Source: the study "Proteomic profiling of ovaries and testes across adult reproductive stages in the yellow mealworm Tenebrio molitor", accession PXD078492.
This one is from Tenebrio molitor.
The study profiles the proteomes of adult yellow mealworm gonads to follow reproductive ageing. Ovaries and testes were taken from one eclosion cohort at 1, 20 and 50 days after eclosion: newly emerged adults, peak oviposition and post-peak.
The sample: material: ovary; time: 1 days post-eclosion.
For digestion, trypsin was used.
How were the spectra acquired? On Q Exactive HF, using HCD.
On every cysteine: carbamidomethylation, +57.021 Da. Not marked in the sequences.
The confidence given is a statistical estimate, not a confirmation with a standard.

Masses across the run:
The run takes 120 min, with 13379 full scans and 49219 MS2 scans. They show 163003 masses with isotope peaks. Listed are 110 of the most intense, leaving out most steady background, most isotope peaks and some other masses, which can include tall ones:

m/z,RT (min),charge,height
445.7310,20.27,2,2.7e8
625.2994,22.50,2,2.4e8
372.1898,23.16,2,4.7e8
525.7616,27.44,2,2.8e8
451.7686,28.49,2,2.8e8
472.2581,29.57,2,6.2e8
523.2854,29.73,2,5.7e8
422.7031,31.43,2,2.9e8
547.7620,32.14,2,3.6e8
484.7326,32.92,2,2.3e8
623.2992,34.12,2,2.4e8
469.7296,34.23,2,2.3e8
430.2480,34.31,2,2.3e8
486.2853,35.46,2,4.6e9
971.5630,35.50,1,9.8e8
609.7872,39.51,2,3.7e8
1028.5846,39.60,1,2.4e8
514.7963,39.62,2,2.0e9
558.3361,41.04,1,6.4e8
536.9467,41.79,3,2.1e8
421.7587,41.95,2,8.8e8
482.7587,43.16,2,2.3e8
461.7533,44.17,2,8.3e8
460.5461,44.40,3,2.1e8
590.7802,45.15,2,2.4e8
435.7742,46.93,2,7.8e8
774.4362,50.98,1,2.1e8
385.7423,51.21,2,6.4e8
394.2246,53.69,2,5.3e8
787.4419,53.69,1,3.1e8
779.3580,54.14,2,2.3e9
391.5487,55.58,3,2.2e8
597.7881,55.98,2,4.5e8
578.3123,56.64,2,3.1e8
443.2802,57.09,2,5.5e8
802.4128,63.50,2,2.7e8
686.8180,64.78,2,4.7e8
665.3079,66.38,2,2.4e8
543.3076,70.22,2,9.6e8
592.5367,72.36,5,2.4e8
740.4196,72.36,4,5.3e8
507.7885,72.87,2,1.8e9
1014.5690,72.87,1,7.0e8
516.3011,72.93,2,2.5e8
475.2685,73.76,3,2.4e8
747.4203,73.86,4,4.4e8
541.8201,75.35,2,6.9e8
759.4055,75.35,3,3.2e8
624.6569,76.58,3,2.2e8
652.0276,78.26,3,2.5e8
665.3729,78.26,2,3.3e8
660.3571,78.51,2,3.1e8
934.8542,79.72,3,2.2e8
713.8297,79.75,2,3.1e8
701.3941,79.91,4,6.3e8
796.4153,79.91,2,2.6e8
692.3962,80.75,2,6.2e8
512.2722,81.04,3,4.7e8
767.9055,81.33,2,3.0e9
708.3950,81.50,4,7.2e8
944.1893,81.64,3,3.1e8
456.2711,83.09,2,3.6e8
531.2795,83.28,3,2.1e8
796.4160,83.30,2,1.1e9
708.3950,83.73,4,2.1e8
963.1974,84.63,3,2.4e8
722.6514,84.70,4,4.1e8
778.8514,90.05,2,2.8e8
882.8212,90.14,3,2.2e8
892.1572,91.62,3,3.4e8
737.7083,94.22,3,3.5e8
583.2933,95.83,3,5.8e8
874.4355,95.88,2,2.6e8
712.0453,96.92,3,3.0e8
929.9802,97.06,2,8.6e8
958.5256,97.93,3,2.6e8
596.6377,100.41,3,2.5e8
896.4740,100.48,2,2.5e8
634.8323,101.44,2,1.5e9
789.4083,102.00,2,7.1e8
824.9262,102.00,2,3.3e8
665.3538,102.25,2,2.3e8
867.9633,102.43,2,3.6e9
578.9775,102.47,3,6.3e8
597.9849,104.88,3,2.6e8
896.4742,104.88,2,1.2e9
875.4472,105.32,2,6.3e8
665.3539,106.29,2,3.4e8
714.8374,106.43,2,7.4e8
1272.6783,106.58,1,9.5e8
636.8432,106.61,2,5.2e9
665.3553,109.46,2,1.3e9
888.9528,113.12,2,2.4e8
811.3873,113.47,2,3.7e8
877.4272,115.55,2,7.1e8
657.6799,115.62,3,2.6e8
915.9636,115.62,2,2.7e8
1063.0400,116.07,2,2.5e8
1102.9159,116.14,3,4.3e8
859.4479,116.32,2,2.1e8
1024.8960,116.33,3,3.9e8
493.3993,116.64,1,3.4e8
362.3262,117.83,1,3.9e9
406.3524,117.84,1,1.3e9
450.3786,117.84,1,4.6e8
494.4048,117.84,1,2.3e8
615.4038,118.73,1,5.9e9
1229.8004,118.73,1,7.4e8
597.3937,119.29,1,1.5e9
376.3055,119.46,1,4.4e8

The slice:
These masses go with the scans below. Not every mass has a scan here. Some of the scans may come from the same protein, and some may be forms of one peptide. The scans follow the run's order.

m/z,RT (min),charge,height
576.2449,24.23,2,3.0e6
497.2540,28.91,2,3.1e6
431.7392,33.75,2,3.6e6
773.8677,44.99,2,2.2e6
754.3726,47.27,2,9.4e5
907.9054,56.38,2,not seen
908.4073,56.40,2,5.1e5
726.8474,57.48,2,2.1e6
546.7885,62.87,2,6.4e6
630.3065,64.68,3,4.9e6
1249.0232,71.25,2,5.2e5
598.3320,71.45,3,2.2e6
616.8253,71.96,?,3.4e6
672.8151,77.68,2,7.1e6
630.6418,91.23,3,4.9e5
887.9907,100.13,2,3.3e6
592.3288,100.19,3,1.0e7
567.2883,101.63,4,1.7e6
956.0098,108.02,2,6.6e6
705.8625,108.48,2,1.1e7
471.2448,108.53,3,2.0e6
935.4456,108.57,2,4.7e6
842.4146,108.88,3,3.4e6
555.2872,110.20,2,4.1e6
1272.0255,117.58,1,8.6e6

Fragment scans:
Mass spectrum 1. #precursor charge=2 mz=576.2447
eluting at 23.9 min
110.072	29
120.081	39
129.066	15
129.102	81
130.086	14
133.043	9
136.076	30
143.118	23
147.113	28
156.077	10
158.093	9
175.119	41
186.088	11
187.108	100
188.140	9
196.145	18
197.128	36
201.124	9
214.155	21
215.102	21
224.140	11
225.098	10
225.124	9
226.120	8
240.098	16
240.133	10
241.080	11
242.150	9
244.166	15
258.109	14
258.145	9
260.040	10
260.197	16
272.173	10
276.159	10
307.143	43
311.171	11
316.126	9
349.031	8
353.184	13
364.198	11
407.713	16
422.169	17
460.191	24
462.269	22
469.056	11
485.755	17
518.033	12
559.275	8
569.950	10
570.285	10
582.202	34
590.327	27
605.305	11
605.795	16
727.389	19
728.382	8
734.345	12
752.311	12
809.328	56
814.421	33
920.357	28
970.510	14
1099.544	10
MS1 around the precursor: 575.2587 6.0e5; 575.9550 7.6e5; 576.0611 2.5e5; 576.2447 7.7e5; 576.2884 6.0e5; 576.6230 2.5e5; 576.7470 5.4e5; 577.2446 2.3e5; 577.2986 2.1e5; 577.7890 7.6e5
Peptide call: DVQGGLCDCK
Confidence in the match: almost certain, 99%
Alternative assignments: none found
Fragment annotation:
129.102  y1-H2O
130.086  y1-NH3
133.043  immonium C(cam)
147.113  y1
187.108  a2
215.102  b2
307.143  y2
422.169  y3
460.191  y8-H2O++
570.285  b6
582.202  y4
752.311  y6
809.328  y7
920.357  y8-NH3
Probable co-eluting peptide: QLQEQEGVSHQSVTR (3+, m/z 575.96): y1 175.119, b2 242.150, y4 462.269, y5 590.327, y6 727.389, y7 814.421, y9 970.510, y10 1099.544

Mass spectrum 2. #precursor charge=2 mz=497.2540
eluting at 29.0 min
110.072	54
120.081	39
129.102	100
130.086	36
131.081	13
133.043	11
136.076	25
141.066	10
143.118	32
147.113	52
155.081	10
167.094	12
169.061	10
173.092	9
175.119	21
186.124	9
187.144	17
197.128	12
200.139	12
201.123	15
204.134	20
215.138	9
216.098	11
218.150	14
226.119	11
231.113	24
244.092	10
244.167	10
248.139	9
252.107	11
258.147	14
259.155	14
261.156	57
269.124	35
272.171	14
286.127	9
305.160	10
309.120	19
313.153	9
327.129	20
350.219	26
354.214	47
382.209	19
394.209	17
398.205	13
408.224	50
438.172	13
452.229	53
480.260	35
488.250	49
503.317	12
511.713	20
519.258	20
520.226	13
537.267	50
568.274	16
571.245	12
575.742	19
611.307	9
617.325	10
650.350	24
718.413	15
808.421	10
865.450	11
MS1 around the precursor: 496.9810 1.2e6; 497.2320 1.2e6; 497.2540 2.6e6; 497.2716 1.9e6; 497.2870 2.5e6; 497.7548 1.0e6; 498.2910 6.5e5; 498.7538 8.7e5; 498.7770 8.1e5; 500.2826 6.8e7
Peptide call: QGGTIEFGGK
Confidence in the match: almost certain, 99%
Alternative assignments: none found
Fragment annotation:
120.081  immonium F
129.102  y1-H2O
130.086  y1-NH3
147.113  y1
169.061  b2-NH3
186.124  y2-H2O
204.134  y2
216.098  internal GGT
261.156  y3
327.129  b4-NH3
408.224  y4
488.250  precursor-H2O++
519.258  y5-H2O
537.267  y5
568.274  b6-H2O
650.350  y6
808.421  y8
865.450  y9

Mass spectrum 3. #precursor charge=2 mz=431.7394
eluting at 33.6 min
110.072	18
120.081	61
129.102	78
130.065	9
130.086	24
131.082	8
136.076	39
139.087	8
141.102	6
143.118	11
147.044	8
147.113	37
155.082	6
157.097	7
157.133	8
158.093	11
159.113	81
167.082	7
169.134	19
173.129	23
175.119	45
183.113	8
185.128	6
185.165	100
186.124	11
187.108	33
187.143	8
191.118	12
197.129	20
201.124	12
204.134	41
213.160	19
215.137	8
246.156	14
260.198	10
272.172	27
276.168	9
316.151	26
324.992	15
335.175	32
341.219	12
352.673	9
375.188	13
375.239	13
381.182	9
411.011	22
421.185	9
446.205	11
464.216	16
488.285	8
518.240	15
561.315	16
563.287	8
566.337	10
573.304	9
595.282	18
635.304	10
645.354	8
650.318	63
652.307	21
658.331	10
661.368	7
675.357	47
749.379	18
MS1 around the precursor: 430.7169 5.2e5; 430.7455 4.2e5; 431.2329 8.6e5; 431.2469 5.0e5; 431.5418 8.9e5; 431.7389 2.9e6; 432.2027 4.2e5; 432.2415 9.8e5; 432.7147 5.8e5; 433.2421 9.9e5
Peptide call: LVSVEMGK
Confidence in the match: almost certain, 99%
Alternative assignments: none found
Fragment annotation:
129.102  y1-H2O
130.086  y1-NH3
147.113  y1
185.165  a2
186.124  y2-H2O
187.108  y2-NH3
204.134  y2
213.160  b2
316.151  internal SVE
335.175  y3
446.205  y4-H2O
464.216  y4
563.287  y5
650.318  y6
749.379  y7

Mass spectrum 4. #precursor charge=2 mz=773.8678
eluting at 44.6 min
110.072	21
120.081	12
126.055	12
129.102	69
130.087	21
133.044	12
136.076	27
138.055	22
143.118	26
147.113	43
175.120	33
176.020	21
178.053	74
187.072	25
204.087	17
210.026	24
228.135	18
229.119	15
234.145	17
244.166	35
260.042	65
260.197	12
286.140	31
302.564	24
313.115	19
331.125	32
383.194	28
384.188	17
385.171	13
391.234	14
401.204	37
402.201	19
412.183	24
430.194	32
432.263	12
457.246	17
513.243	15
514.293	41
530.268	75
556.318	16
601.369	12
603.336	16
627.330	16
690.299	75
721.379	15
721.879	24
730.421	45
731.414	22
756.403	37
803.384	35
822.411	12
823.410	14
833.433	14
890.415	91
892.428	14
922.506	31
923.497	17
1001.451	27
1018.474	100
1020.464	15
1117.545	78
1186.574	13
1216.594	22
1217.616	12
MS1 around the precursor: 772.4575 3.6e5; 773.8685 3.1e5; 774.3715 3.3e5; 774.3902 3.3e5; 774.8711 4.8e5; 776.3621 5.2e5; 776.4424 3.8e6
Peptide call: GSGEVVQSICPSNGR
Confidence in the match: almost certain, 99%
Alternative assignments: none found
Fragment annotation:
133.044  immonium C(cam)
175.120  y1
286.140  internal GEV
313.115  b4-H2O
331.125  b4
402.201  a5
412.183  b5-H2O
430.194  b5
513.243  y5-NH3
530.268  y5
690.299  y6
803.384  y7
890.415  y8
1001.451  y9-NH3
1018.474  y9
1117.545  y10

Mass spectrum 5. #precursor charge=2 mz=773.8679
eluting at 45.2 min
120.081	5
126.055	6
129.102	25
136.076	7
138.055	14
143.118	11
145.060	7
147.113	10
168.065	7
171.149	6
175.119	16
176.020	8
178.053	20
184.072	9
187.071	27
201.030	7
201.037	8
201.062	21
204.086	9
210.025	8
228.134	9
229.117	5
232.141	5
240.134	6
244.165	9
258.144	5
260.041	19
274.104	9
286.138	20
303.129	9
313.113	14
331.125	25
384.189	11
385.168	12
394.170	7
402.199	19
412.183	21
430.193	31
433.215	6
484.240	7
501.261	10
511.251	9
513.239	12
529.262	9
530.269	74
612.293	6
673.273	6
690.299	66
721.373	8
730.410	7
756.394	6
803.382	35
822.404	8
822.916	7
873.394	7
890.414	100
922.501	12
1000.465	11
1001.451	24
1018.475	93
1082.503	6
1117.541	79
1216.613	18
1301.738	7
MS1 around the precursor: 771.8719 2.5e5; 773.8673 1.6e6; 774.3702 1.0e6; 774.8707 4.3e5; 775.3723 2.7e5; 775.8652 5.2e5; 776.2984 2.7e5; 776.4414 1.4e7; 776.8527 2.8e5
The same precursor as scan 4. The peaks in common include scan 4's b5, y1, y5, y6, y7, y8, y9 and y10.
Peptide call: GSGEVVQSICPSNGR
Confidence in the match: almost certain, 99%
Alternative assignments: none found
Fragment annotation:
145.060  b2
175.119  y1
184.072  b3-H2O
187.071  internal GE
228.134  internal VQ
229.117  internal EV
232.141  y2
274.104  internal SGE
286.138  internal GEV
303.129  a4
313.113  b4-H2O
331.125  b4
402.199  y7++
412.183  b5-H2O
430.193  b5
433.215  y4
511.251  b6-H2O
513.239  y5-NH3
529.262  b6
530.269  y5
673.273  y6-NH3
690.299  y6
803.382  y7
873.394  y8-NH3
890.414  y8
1000.465  y9-H2O
1001.451  y9-NH3
1018.475  y9
1117.541  y10
1216.613  y11

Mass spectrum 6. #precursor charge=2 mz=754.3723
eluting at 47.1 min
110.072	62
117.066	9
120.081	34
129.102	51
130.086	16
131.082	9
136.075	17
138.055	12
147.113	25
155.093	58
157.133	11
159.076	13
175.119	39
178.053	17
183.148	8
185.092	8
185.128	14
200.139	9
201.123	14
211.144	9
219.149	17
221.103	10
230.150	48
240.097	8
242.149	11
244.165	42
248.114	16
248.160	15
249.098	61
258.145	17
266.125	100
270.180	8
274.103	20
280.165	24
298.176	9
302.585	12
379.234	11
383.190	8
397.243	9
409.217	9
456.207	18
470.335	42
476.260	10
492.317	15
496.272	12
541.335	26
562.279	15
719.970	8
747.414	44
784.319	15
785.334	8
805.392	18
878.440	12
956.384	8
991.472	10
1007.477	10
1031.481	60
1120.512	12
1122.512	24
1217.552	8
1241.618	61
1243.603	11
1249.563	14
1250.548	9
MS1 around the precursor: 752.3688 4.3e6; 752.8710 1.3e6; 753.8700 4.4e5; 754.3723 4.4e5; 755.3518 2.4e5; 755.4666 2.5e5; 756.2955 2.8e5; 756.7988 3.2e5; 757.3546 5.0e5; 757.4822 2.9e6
Peptide call: HQPIPEGWAQDTK at M+1
Confidence in the match: almost certain, 99%
Alternative assignments: none found
Fragment annotation:
110.072  immonium H
129.102  y1-H2O
130.086  y1-NH3
147.113  y1
230.150  y2-H2O
248.114  b2-H2O
248.160  y2
249.098  b2-NH3
266.125  b2
476.260  b4
562.279  y5
805.392  y7
1031.481  y9
1241.618  y11

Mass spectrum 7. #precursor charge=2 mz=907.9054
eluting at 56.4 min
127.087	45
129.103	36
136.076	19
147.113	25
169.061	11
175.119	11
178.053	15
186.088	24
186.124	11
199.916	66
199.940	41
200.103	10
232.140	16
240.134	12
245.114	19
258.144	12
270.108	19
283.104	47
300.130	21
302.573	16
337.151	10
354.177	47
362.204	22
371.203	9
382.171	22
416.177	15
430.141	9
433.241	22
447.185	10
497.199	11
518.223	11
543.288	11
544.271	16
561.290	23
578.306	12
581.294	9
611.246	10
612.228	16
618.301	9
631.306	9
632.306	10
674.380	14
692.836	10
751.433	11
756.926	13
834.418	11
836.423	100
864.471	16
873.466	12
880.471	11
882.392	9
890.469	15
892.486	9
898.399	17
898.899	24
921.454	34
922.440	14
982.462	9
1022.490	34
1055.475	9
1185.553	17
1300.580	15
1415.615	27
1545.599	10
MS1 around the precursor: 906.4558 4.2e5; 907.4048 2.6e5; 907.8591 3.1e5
Peptide call: QGNVDDYTSCIQASQK at M+1
Confidence in the match: almost certain, 99%
Alternative assignments: none found
Fragment annotation:
129.103  y1-H2O
136.076  immonium Y
147.113  y1
169.061  b2-NH3
186.088  b2
200.103  internal QA
258.144  y2-NH3
283.104  b3-NH3
300.130  b3
362.204  y3
382.171  b4-NH3
433.241  y4
497.199  b5-NH3
543.288  y5-H2O
544.271  y5-NH3
561.290  y5
611.246  b6-H2O
612.228  b6-NH3
674.380  y6
834.418  y7
898.399  precursor-H2O++
898.899  precursor-NH3++
921.454  y8
1022.490  y9
1185.553  y10
1300.580  y11
1415.615  y12

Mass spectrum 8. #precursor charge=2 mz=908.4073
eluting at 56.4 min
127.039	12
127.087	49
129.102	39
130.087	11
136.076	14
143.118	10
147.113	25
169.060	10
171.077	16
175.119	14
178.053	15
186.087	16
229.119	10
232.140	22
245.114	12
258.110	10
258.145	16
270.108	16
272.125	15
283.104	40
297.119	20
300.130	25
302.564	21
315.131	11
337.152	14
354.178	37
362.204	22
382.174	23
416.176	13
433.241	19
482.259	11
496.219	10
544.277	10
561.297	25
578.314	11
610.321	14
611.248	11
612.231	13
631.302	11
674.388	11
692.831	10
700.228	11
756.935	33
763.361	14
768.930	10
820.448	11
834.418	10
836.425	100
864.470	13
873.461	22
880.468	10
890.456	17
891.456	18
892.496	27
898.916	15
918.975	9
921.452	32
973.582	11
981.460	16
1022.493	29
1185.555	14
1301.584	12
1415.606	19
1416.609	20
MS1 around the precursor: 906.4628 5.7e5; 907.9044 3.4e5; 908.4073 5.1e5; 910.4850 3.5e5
Peptide call: QGNVDDYTSCIQASQK at M+2
Confidence in the match: almost certain, 99%
Alternative assignments: none found
Fragment annotation:
129.102  y1-H2O
130.087  y1-NH3
136.076  immonium Y
147.113  y1
169.060  b2-NH3
186.087  b2
258.145  y2-NH3
283.104  b3-NH3
300.130  b3
362.204  y3
382.174  b4-NH3
433.241  y4
496.219  b5-H2O
544.277  y5-NH3
561.297  y5
611.248  b6-H2O
612.231  b6-NH3
674.388  y6
834.418  y7
921.452  y8
1022.493  y9
1185.555  y10
1415.606  y12
1416.609  y12 M+1

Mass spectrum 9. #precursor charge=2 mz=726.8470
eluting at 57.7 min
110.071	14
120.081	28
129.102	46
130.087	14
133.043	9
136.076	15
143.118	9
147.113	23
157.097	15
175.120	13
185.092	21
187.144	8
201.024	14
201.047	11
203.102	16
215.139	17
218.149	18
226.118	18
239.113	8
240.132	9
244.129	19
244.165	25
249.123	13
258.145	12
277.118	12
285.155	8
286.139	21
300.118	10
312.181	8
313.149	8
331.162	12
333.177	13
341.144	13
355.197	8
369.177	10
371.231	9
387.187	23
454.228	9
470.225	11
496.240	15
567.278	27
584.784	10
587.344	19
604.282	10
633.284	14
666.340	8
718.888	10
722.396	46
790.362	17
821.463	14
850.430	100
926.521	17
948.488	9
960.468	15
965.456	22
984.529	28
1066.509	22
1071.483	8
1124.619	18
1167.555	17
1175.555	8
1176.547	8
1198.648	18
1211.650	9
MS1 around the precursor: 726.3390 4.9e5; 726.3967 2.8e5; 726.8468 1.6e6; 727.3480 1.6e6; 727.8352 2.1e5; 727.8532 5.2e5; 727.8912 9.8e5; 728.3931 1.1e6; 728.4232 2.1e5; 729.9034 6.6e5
Peptide call: GDITTDPSVAYDAK
Confidence in the match: almost certain, 99%
Alternative assignments: none found
Fragment annotation:
129.102  y1-H2O
130.087  y1-NH3
136.076  immonium Y
147.113  y1
218.149  y2
258.145  a3
286.139  b3
300.118  internal DPS
333.177  y3
355.197  internal PSVA
369.177  b4-H2O
387.187  b4
470.225  b5-H2O
496.240  y4
567.278  y5
633.284  internal PSVAYD
666.340  y6
850.430  y8
965.456  y9
1066.509  y10
1167.555  y11

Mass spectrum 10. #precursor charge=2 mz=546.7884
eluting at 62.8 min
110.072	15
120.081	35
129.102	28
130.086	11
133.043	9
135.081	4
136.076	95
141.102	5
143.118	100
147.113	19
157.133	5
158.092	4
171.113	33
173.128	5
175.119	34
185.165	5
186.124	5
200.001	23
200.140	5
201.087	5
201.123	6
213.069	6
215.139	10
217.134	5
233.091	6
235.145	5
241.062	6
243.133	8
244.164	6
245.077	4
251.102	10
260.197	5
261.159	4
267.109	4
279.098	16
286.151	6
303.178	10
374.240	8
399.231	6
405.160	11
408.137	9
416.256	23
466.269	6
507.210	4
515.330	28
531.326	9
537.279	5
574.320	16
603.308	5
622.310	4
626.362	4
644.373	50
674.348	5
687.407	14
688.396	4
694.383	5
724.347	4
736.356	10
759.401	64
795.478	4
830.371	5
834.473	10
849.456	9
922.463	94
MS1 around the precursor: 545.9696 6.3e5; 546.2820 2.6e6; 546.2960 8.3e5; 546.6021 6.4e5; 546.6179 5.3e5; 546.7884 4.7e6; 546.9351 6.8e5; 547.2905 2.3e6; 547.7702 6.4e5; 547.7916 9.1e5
Peptide call: AVYDEVLQR
Confidence in the match: almost certain, 99%
Alternative assignments: none found
Fragment annotation:
136.076  immonium Y
143.118  a2
158.092  y1-NH3
171.113  b2
175.119  y1
245.077  internal DE
251.102  internal YD-CO
279.098  internal YD
286.151  y2-NH3
303.178  y2
399.231  y3-NH3
408.137  internal YDE
507.210  internal VYDE
515.330  y4
626.362  y5-H2O
644.373  y5
759.401  y6
922.463  y7

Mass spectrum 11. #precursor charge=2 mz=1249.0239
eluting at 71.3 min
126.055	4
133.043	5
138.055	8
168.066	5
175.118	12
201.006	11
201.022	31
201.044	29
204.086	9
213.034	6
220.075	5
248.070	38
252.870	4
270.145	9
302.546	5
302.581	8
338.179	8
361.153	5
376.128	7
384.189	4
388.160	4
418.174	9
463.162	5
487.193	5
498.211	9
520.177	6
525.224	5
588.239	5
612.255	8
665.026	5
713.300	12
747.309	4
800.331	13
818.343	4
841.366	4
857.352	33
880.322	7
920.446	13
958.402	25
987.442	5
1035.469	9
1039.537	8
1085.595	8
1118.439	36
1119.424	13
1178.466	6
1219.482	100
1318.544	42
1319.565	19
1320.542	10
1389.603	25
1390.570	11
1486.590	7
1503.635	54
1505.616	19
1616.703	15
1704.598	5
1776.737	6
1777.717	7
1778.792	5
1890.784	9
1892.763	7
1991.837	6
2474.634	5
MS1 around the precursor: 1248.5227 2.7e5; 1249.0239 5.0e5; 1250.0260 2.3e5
Peptide call: no reliable match

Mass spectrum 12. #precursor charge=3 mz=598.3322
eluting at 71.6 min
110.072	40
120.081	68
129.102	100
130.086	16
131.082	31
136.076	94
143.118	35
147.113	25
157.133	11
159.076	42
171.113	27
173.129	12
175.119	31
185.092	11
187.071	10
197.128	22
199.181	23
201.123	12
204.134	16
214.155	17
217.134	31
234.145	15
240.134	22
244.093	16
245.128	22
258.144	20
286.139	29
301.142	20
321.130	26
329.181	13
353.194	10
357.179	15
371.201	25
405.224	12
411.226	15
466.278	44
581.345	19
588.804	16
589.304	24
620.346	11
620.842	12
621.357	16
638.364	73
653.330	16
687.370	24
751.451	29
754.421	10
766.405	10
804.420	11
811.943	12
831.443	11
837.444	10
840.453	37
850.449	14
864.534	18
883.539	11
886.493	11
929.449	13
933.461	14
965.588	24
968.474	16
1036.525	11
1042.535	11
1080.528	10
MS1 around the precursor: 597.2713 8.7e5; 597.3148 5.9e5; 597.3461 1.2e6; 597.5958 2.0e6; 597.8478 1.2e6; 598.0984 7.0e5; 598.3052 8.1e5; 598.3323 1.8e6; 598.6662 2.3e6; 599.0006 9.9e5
Peptide call: IGDALDDKTLIGPLHSK
Confidence in the match: almost certain, 99%
Alternative assignments: none found
Fragment annotation:
110.072  immonium H
129.102  y1-H2O
130.086  y1-NH3
143.118  a2
147.113  y1
171.113  b2
234.145  y2
244.093  internal GDA
258.144  a3
286.139  b3
329.181  a4
353.194  y3-H2O
357.179  b4
371.201  y3
405.224  internal GPLH
466.278  y4-H2O
581.345  y5
620.346  y6-H2O
638.364  y6
751.451  y7
754.421  y14++
811.943  y15++
831.443  y16-H2O++
840.453  y16++
864.534  y8
929.449  b9
965.588  y9
1042.535  b10

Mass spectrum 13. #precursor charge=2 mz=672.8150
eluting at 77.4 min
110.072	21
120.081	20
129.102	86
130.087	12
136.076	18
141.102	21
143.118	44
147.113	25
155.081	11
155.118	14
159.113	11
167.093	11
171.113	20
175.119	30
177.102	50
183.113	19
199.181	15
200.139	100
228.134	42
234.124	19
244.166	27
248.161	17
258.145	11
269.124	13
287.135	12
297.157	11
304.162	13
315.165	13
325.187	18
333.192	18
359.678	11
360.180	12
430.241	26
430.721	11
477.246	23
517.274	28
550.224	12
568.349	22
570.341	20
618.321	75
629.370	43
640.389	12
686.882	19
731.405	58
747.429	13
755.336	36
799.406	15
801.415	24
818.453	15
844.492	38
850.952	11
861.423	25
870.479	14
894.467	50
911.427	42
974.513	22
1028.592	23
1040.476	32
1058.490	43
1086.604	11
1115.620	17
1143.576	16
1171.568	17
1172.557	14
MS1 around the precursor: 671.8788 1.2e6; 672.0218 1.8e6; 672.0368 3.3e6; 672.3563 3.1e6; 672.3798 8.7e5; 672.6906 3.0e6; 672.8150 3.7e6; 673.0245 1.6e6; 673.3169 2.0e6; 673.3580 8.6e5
Peptide call: ATNFGVYDGSWK
Confidence in the match: almost certain, 99%
Alternative assignments: none found
Fragment annotation:
120.081  immonium F
129.102  y1-H2O
130.087  y1-NH3
136.076  immonium Y
147.113  y1
155.081  b2-H2O
269.124  b3-H2O
287.135  b3
333.192  y2
477.246  y4
755.336  y6
911.427  y8
1040.476  y9-H2O
1058.490  y9
Probable co-eluting peptide: LSGIICTIGPASR (2+, m/z 672.87): y1 175.119, b3 258.145, y4 430.241, y8 861.423, y9 974.513

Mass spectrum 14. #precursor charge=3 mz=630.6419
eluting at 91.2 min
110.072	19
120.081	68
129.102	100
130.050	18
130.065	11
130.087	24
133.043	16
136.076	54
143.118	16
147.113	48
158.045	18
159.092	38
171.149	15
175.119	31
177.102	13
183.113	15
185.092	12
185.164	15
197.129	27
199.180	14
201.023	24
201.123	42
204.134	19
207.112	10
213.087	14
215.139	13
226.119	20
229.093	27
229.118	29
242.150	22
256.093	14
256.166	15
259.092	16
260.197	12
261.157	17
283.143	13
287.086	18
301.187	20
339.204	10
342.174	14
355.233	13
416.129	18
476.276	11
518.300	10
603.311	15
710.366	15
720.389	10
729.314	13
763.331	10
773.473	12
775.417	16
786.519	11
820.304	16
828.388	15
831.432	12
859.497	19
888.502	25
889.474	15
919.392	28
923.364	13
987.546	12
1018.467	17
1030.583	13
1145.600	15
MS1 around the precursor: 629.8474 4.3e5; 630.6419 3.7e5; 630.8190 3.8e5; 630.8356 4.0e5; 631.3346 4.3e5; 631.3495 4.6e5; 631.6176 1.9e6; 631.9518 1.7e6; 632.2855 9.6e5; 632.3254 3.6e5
Peptide call: NNLPGAIATLCCGGADVGK at M+2
Confidence in the match: highly likely, 90%
Alternative assignments: none found
Fragment annotation:
129.102  y1-H2O
130.087  y1-NH3
133.043  immonium C(cam)
147.113  y1
204.134  y2
229.093  b2
342.174  b3
603.311  y7
763.331  y8
923.364  y9

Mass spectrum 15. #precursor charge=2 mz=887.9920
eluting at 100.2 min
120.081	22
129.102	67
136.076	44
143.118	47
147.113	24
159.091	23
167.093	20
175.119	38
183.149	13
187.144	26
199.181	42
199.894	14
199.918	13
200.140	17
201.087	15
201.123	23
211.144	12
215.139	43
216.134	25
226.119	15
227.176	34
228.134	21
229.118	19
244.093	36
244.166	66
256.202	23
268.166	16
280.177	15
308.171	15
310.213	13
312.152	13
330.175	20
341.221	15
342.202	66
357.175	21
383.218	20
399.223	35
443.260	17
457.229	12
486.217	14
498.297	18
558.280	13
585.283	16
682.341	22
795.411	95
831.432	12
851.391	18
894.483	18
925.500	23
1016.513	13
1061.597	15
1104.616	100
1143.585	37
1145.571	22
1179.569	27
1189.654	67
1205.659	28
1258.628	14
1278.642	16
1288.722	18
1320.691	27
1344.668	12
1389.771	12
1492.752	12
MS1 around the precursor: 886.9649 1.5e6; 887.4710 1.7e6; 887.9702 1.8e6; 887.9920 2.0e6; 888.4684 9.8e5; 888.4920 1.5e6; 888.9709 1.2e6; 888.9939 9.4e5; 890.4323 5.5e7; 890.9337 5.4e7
Peptide call: ILDIDTPIVPLSDAHR
Confidence in the match: almost certain, 99%
Alternative assignments: none found
Fragment annotation:
175.119  y1
199.181  a2
227.176  b2
310.213  internal PIV
342.202  b3
383.218  y3
457.229  internal LDID
795.411  y7
894.483  y8
1104.616  y10
1205.659  y11
1320.691  y12

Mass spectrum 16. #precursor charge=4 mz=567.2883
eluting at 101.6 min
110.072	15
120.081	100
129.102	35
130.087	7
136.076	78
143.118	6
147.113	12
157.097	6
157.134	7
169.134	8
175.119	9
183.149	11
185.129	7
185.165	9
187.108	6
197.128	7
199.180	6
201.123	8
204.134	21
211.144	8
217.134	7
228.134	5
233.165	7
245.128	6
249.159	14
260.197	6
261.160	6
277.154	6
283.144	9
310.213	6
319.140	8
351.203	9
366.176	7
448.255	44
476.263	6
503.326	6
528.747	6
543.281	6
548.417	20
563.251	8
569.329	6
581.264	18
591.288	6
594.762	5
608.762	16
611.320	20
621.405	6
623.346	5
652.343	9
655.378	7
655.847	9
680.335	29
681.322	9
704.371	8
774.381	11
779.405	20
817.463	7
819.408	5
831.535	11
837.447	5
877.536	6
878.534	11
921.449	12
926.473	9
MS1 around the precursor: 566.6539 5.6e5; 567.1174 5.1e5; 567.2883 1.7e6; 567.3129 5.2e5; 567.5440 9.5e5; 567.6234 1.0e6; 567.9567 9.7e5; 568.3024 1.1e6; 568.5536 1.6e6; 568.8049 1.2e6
Peptide call: HDNPLVHNECFAPIVYVLK at M+1
Confidence in the match: less likely, 35%
Alternative assignments: HDNPLVHN(+0.98)ECFAPIVYVLK (less likely, 20%); HDN(+0.98)PLVHNECFAPIVYVLK (less likely, 15%)
The 1 Da shift has two readings: isotope or deamidation.
Fragment annotation, assuming the first:
110.072  immonium H
120.081  immonium F
129.102  y1-H2O
130.087  y1-NH3
136.076  immonium Y
147.113  y1
260.197  y2
310.213  internal PLV
528.747  b9++
608.762  b10++
831.535  y7

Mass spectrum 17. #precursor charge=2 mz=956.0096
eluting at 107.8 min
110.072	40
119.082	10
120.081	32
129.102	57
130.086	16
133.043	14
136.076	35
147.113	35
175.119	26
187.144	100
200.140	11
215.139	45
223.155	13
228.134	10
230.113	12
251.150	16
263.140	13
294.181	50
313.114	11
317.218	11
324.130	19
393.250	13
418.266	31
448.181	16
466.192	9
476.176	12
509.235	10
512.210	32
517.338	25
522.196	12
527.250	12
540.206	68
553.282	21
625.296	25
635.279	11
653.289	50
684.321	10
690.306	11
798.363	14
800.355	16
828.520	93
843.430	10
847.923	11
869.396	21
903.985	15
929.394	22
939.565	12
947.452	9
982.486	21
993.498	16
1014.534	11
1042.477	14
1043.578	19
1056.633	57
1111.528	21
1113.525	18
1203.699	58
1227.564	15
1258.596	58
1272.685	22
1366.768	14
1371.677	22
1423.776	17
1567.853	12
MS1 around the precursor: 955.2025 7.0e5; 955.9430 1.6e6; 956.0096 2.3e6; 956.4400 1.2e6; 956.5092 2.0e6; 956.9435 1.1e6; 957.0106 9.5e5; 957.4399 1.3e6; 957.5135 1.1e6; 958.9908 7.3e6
Peptide call: TIEGSGYFVEPTIVTGLK
Confidence in the match: almost certain, 99%
Alternative assignments: none found
Fragment annotation:
120.081  immonium F
129.102  y1-H2O
130.086  y1-NH3
136.076  immonium Y
147.113  y1
187.144  a2
215.139  b2
317.218  y3
418.266  y4
517.338  y5
527.250  b6-H2O
690.306  b7-H2O
828.520  y8
1056.633  y10
1203.699  y11
1366.768  y12
1423.776  y13
1567.853  y15

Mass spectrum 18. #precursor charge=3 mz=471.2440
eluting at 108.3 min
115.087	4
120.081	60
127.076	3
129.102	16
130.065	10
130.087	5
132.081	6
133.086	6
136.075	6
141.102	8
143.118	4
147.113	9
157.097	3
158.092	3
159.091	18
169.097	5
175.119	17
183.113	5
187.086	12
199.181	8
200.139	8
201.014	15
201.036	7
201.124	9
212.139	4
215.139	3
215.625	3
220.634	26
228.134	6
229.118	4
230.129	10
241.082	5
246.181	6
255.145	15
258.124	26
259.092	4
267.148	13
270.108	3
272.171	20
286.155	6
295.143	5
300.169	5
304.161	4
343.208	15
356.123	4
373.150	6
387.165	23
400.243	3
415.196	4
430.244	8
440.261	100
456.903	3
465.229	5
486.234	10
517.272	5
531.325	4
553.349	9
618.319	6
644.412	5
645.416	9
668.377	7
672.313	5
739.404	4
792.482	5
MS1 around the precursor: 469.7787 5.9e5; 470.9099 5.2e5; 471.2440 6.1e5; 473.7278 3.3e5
Peptide call: AWEVWADLPAPR at M+1
Confidence in the match: almost certain, 99%
Alternative assignments: none found
Fragment annotation:
141.102  internal PA-CO
158.092  y1-NH3
159.091  immonium W
169.097  internal PA
175.119  y1
201.124  internal EV-CO
220.634  y4++
229.118  internal EV
230.129  a2
255.145  y2-NH3
258.124  b2
272.171  y2
286.155  internal VW
343.208  y3
373.150  internal WAD
387.165  b3
415.196  internal WEV
440.261  y4
465.229  precursor-NH3+++
486.234  b4
553.349  y5
668.377  y6
672.313  b5
739.404  y7

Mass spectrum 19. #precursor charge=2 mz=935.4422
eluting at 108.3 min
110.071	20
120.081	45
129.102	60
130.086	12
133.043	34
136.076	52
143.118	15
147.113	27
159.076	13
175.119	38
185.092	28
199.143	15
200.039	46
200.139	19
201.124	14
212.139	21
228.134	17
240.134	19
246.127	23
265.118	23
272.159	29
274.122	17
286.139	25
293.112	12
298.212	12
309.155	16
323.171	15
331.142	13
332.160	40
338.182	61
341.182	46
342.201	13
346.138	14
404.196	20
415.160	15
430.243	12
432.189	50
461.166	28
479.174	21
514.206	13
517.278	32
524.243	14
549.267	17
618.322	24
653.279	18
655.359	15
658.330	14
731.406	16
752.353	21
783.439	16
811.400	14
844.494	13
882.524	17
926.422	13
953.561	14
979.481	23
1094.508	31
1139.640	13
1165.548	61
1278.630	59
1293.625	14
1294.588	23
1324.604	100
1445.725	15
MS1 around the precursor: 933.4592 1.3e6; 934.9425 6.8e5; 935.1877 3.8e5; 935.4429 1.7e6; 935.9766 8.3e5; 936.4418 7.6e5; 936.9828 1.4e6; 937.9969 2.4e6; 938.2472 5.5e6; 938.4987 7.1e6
Peptide call: EYADILADNLVEADYR
Confidence in the match: highly likely, 90%
Alternative assignments: none found
Fragment annotation:
136.076  immonium Y
175.119  y1
265.118  a2
293.112  b2
298.212  internal ILA
338.182  y2
342.201  internal DIL
346.138  b3-H2O
461.166  b4-H2O
479.174  b4
524.243  y4
653.279  y5
752.353  y6
979.481  y8
1094.508  y9
1165.548  y10
1278.630  y11

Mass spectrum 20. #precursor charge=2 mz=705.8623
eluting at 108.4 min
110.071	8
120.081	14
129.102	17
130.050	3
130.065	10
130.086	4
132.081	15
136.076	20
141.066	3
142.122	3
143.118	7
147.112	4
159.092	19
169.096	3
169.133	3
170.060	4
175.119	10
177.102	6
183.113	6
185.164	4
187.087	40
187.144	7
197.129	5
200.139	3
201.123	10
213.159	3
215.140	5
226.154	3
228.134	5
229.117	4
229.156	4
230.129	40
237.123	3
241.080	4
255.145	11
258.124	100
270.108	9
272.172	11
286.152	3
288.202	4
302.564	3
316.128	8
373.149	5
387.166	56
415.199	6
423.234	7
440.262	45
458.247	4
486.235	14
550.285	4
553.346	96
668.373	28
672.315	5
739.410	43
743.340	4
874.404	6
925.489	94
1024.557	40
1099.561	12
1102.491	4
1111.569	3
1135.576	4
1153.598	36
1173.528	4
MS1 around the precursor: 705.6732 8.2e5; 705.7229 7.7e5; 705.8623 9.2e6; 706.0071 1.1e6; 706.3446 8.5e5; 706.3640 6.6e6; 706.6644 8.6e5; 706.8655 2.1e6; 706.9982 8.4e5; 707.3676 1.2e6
Peptide call: AWEVWADLPAPR
Confidence in the match: almost certain, 99%
Alternative assignments: none found
Fragment annotation:
159.092  immonium W
169.096  internal PA
175.119  y1
201.123  internal EV-CO
229.117  internal EV
230.129  a2
255.145  y2-NH3
258.124  b2
272.172  y2
316.128  internal WE
373.149  internal WAD
387.166  b3
415.199  internal WEV
423.234  y4-NH3
440.262  y4
486.235  b4
553.346  y5
668.373  y6
672.315  b5
739.410  y7
925.489  y8
1024.557  y9
1153.598  y10

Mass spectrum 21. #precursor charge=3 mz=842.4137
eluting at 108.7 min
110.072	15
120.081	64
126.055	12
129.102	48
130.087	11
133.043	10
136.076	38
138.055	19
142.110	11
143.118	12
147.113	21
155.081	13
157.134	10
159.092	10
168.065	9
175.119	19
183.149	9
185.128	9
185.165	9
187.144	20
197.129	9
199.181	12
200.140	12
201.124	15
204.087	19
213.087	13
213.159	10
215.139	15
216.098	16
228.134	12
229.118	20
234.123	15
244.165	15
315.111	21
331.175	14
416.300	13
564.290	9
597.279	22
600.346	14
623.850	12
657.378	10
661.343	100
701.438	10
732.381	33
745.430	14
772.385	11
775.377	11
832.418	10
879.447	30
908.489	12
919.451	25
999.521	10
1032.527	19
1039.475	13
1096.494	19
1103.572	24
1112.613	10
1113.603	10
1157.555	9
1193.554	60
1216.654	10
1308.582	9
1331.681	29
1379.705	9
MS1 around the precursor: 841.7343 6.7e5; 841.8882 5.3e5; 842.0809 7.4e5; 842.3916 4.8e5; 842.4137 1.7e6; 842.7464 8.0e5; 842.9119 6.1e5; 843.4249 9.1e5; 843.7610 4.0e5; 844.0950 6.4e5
Peptide call: KANLGQCFIAIDPGCFAPGFQGR at M+1
Confidence in the match: almost certain, 99%
Alternative assignments: none found
Fragment annotation:
120.081  immonium F
133.043  immonium C(cam)
155.081  internal PG
157.134  internal IA-CO
175.119  y1
185.128  internal IA
200.140  b2
201.124  internal ID-CO
213.087  internal DP
228.134  internal NL
229.118  internal ID
315.111  internal PGC
331.175  y6++
564.290  y5
597.279  y11++
661.343  y6
732.381  y7
772.385  b7
879.447  y8
919.451  b8
1032.527  b9
1039.475  y9
1096.494  y10
1103.572  b10
1193.554  y11
1216.654  b11
1308.582  y12
1331.681  b12

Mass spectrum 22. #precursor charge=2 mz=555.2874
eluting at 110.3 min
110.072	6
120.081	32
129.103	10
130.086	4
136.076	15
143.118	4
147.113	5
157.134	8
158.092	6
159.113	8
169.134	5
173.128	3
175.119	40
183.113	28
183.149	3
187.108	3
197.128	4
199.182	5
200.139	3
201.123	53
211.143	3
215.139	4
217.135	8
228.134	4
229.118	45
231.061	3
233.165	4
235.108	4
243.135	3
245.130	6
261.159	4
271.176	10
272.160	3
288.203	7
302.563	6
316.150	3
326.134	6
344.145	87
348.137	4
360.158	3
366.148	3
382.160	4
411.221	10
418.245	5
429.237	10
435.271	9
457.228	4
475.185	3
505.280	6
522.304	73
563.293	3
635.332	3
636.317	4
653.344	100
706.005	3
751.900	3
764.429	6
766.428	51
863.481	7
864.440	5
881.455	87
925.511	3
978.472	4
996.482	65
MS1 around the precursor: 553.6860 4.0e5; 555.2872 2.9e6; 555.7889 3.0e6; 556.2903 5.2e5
Peptide call: LDDLMSFLR
Confidence in the match: almost certain, 99%
Alternative assignments: none found
Fragment annotation:
120.081  immonium F
158.092  y1-NH3
175.119  y1
201.123  a2
217.135  internal LM-CO
229.118  b2
231.061  internal DD
233.165  internal FL-CO
235.108  internal SF
245.130  internal LM
261.159  internal FL
271.176  y2-NH3
288.203  y2
316.150  a3
326.134  b3-H2O
344.145  b3
348.137  internal MSF-H2O
360.158  internal DLM
366.148  internal MSF
418.245  y3-NH3
429.237  a4
435.271  y3
457.228  b4
475.185  internal DDLM
505.280  y4-NH3
522.304  y4
635.332  y5-H2O
636.317  y5-NH3
653.344  y5
766.428  y6
881.455  y7
978.472  y8-H2O
996.482  y8

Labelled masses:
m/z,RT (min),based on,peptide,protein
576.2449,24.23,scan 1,DVQGGLCDCK,Malate dehydrogenase (A0A8J6HCG0)
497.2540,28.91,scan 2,QGGTIEFGGK,aldehyde dehydrogenase (NAD(+)) (A0A8J6HHB6)
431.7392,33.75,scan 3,LVSVEMGK,aldehyde dehydrogenase (NAD(+)) (A0A8J6HHB6)
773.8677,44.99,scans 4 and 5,GSGEVVQSICPSNGR,aldehyde dehydrogenase (NAD(+)) (A0A8J6HHB6)
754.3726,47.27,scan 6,HQPIPEGWAQDTK at M+1,Malate dehydrogenase (A0A8J6HCG0)
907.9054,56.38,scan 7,QGNVDDYTSCIQASQK at M+1,aldehyde dehydrogenase (NAD(+)) (A0A8J6HHB6)
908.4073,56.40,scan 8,QGNVDDYTSCIQASQK at M+2,aldehyde dehydrogenase (NAD(+)) (A0A8J6HHB6)
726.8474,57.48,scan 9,GDITTDPSVAYDAK,Malate dehydrogenase (A0A8J6HCG0)
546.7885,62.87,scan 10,AVYDEVLQR,aldehyde dehydrogenase (NAD(+)) (A0A8J6HHB6)
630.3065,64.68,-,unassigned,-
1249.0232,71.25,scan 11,unassigned,-
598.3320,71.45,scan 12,IGDALDDKTLIGPLHSK,aldehyde dehydrogenase (NAD(+)) (A0A8J6HHB6)
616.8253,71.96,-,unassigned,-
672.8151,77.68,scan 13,ATNFGVYDGSWK,aldehyde dehydrogenase (NAD(+)) (A0A8J6HHB6)
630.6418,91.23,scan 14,NNLPGAIATLCCGGADVGK at M+2,aldehyde dehydrogenase (NAD(+)) (A0A8J6HHB6)
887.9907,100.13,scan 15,ILDIDTPIVPLSDAHR,Malate dehydrogenase (A0A8J6HCG0)
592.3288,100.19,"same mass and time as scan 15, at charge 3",ILDIDTPIVPLSDAHR,Malate dehydrogenase (A0A8J6HCG0)
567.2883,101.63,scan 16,HDNPLVHNECFAPIVYVLK at M+1 (only a guess),"aldehyde dehydrogenase (NAD(+)) (A0A8J6HHB6), if the peptide is right"
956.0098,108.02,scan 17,TIEGSGYFVEPTIVTGLK,aldehyde dehydrogenase (NAD(+)) (A0A8J6HHB6)
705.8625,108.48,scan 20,AWEVWADLPAPR,aldehyde dehydrogenase (NAD(+)) (A0A8J6HHB6)
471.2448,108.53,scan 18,AWEVWADLPAPR at M+1,aldehyde dehydrogenase (NAD(+)) (A0A8J6HHB6)
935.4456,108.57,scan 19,EYADILADNLVEADYR,Malate dehydrogenase (A0A8J6HCG0)
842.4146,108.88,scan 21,KANLGQCFIAIDPGCFAPGFQGR at M+1,Malate dehydrogenase (A0A8J6HCG0)
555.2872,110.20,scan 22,LDDLMSFLR,Malate dehydrogenase (A0A8J6HCG0)
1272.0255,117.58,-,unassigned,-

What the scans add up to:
- Scans 1, 6, 9, 15, 19, 21 and 22: 7 peptides of Malate dehydrogenase (GEV33_010944, A0A8J6HCG0). These scans cover residues 36-51, 65-80, 96-105, 233-259 and 307-338 of its 1971 residues.
- Scans 2, 3, 4, 5, 7, 8, 10, 12, 13, 14, 17, 18 and 20: 10 peptides of aldehyde dehydrogenase (NAD(+)) (GEV33_008655, A0A8J6HHB6). These scans cover residues 50-76, 83-110, 132-139, 242-260, 342-350, 362-378 and 394-421 of its 542 residues. Scan 16 may belong here too.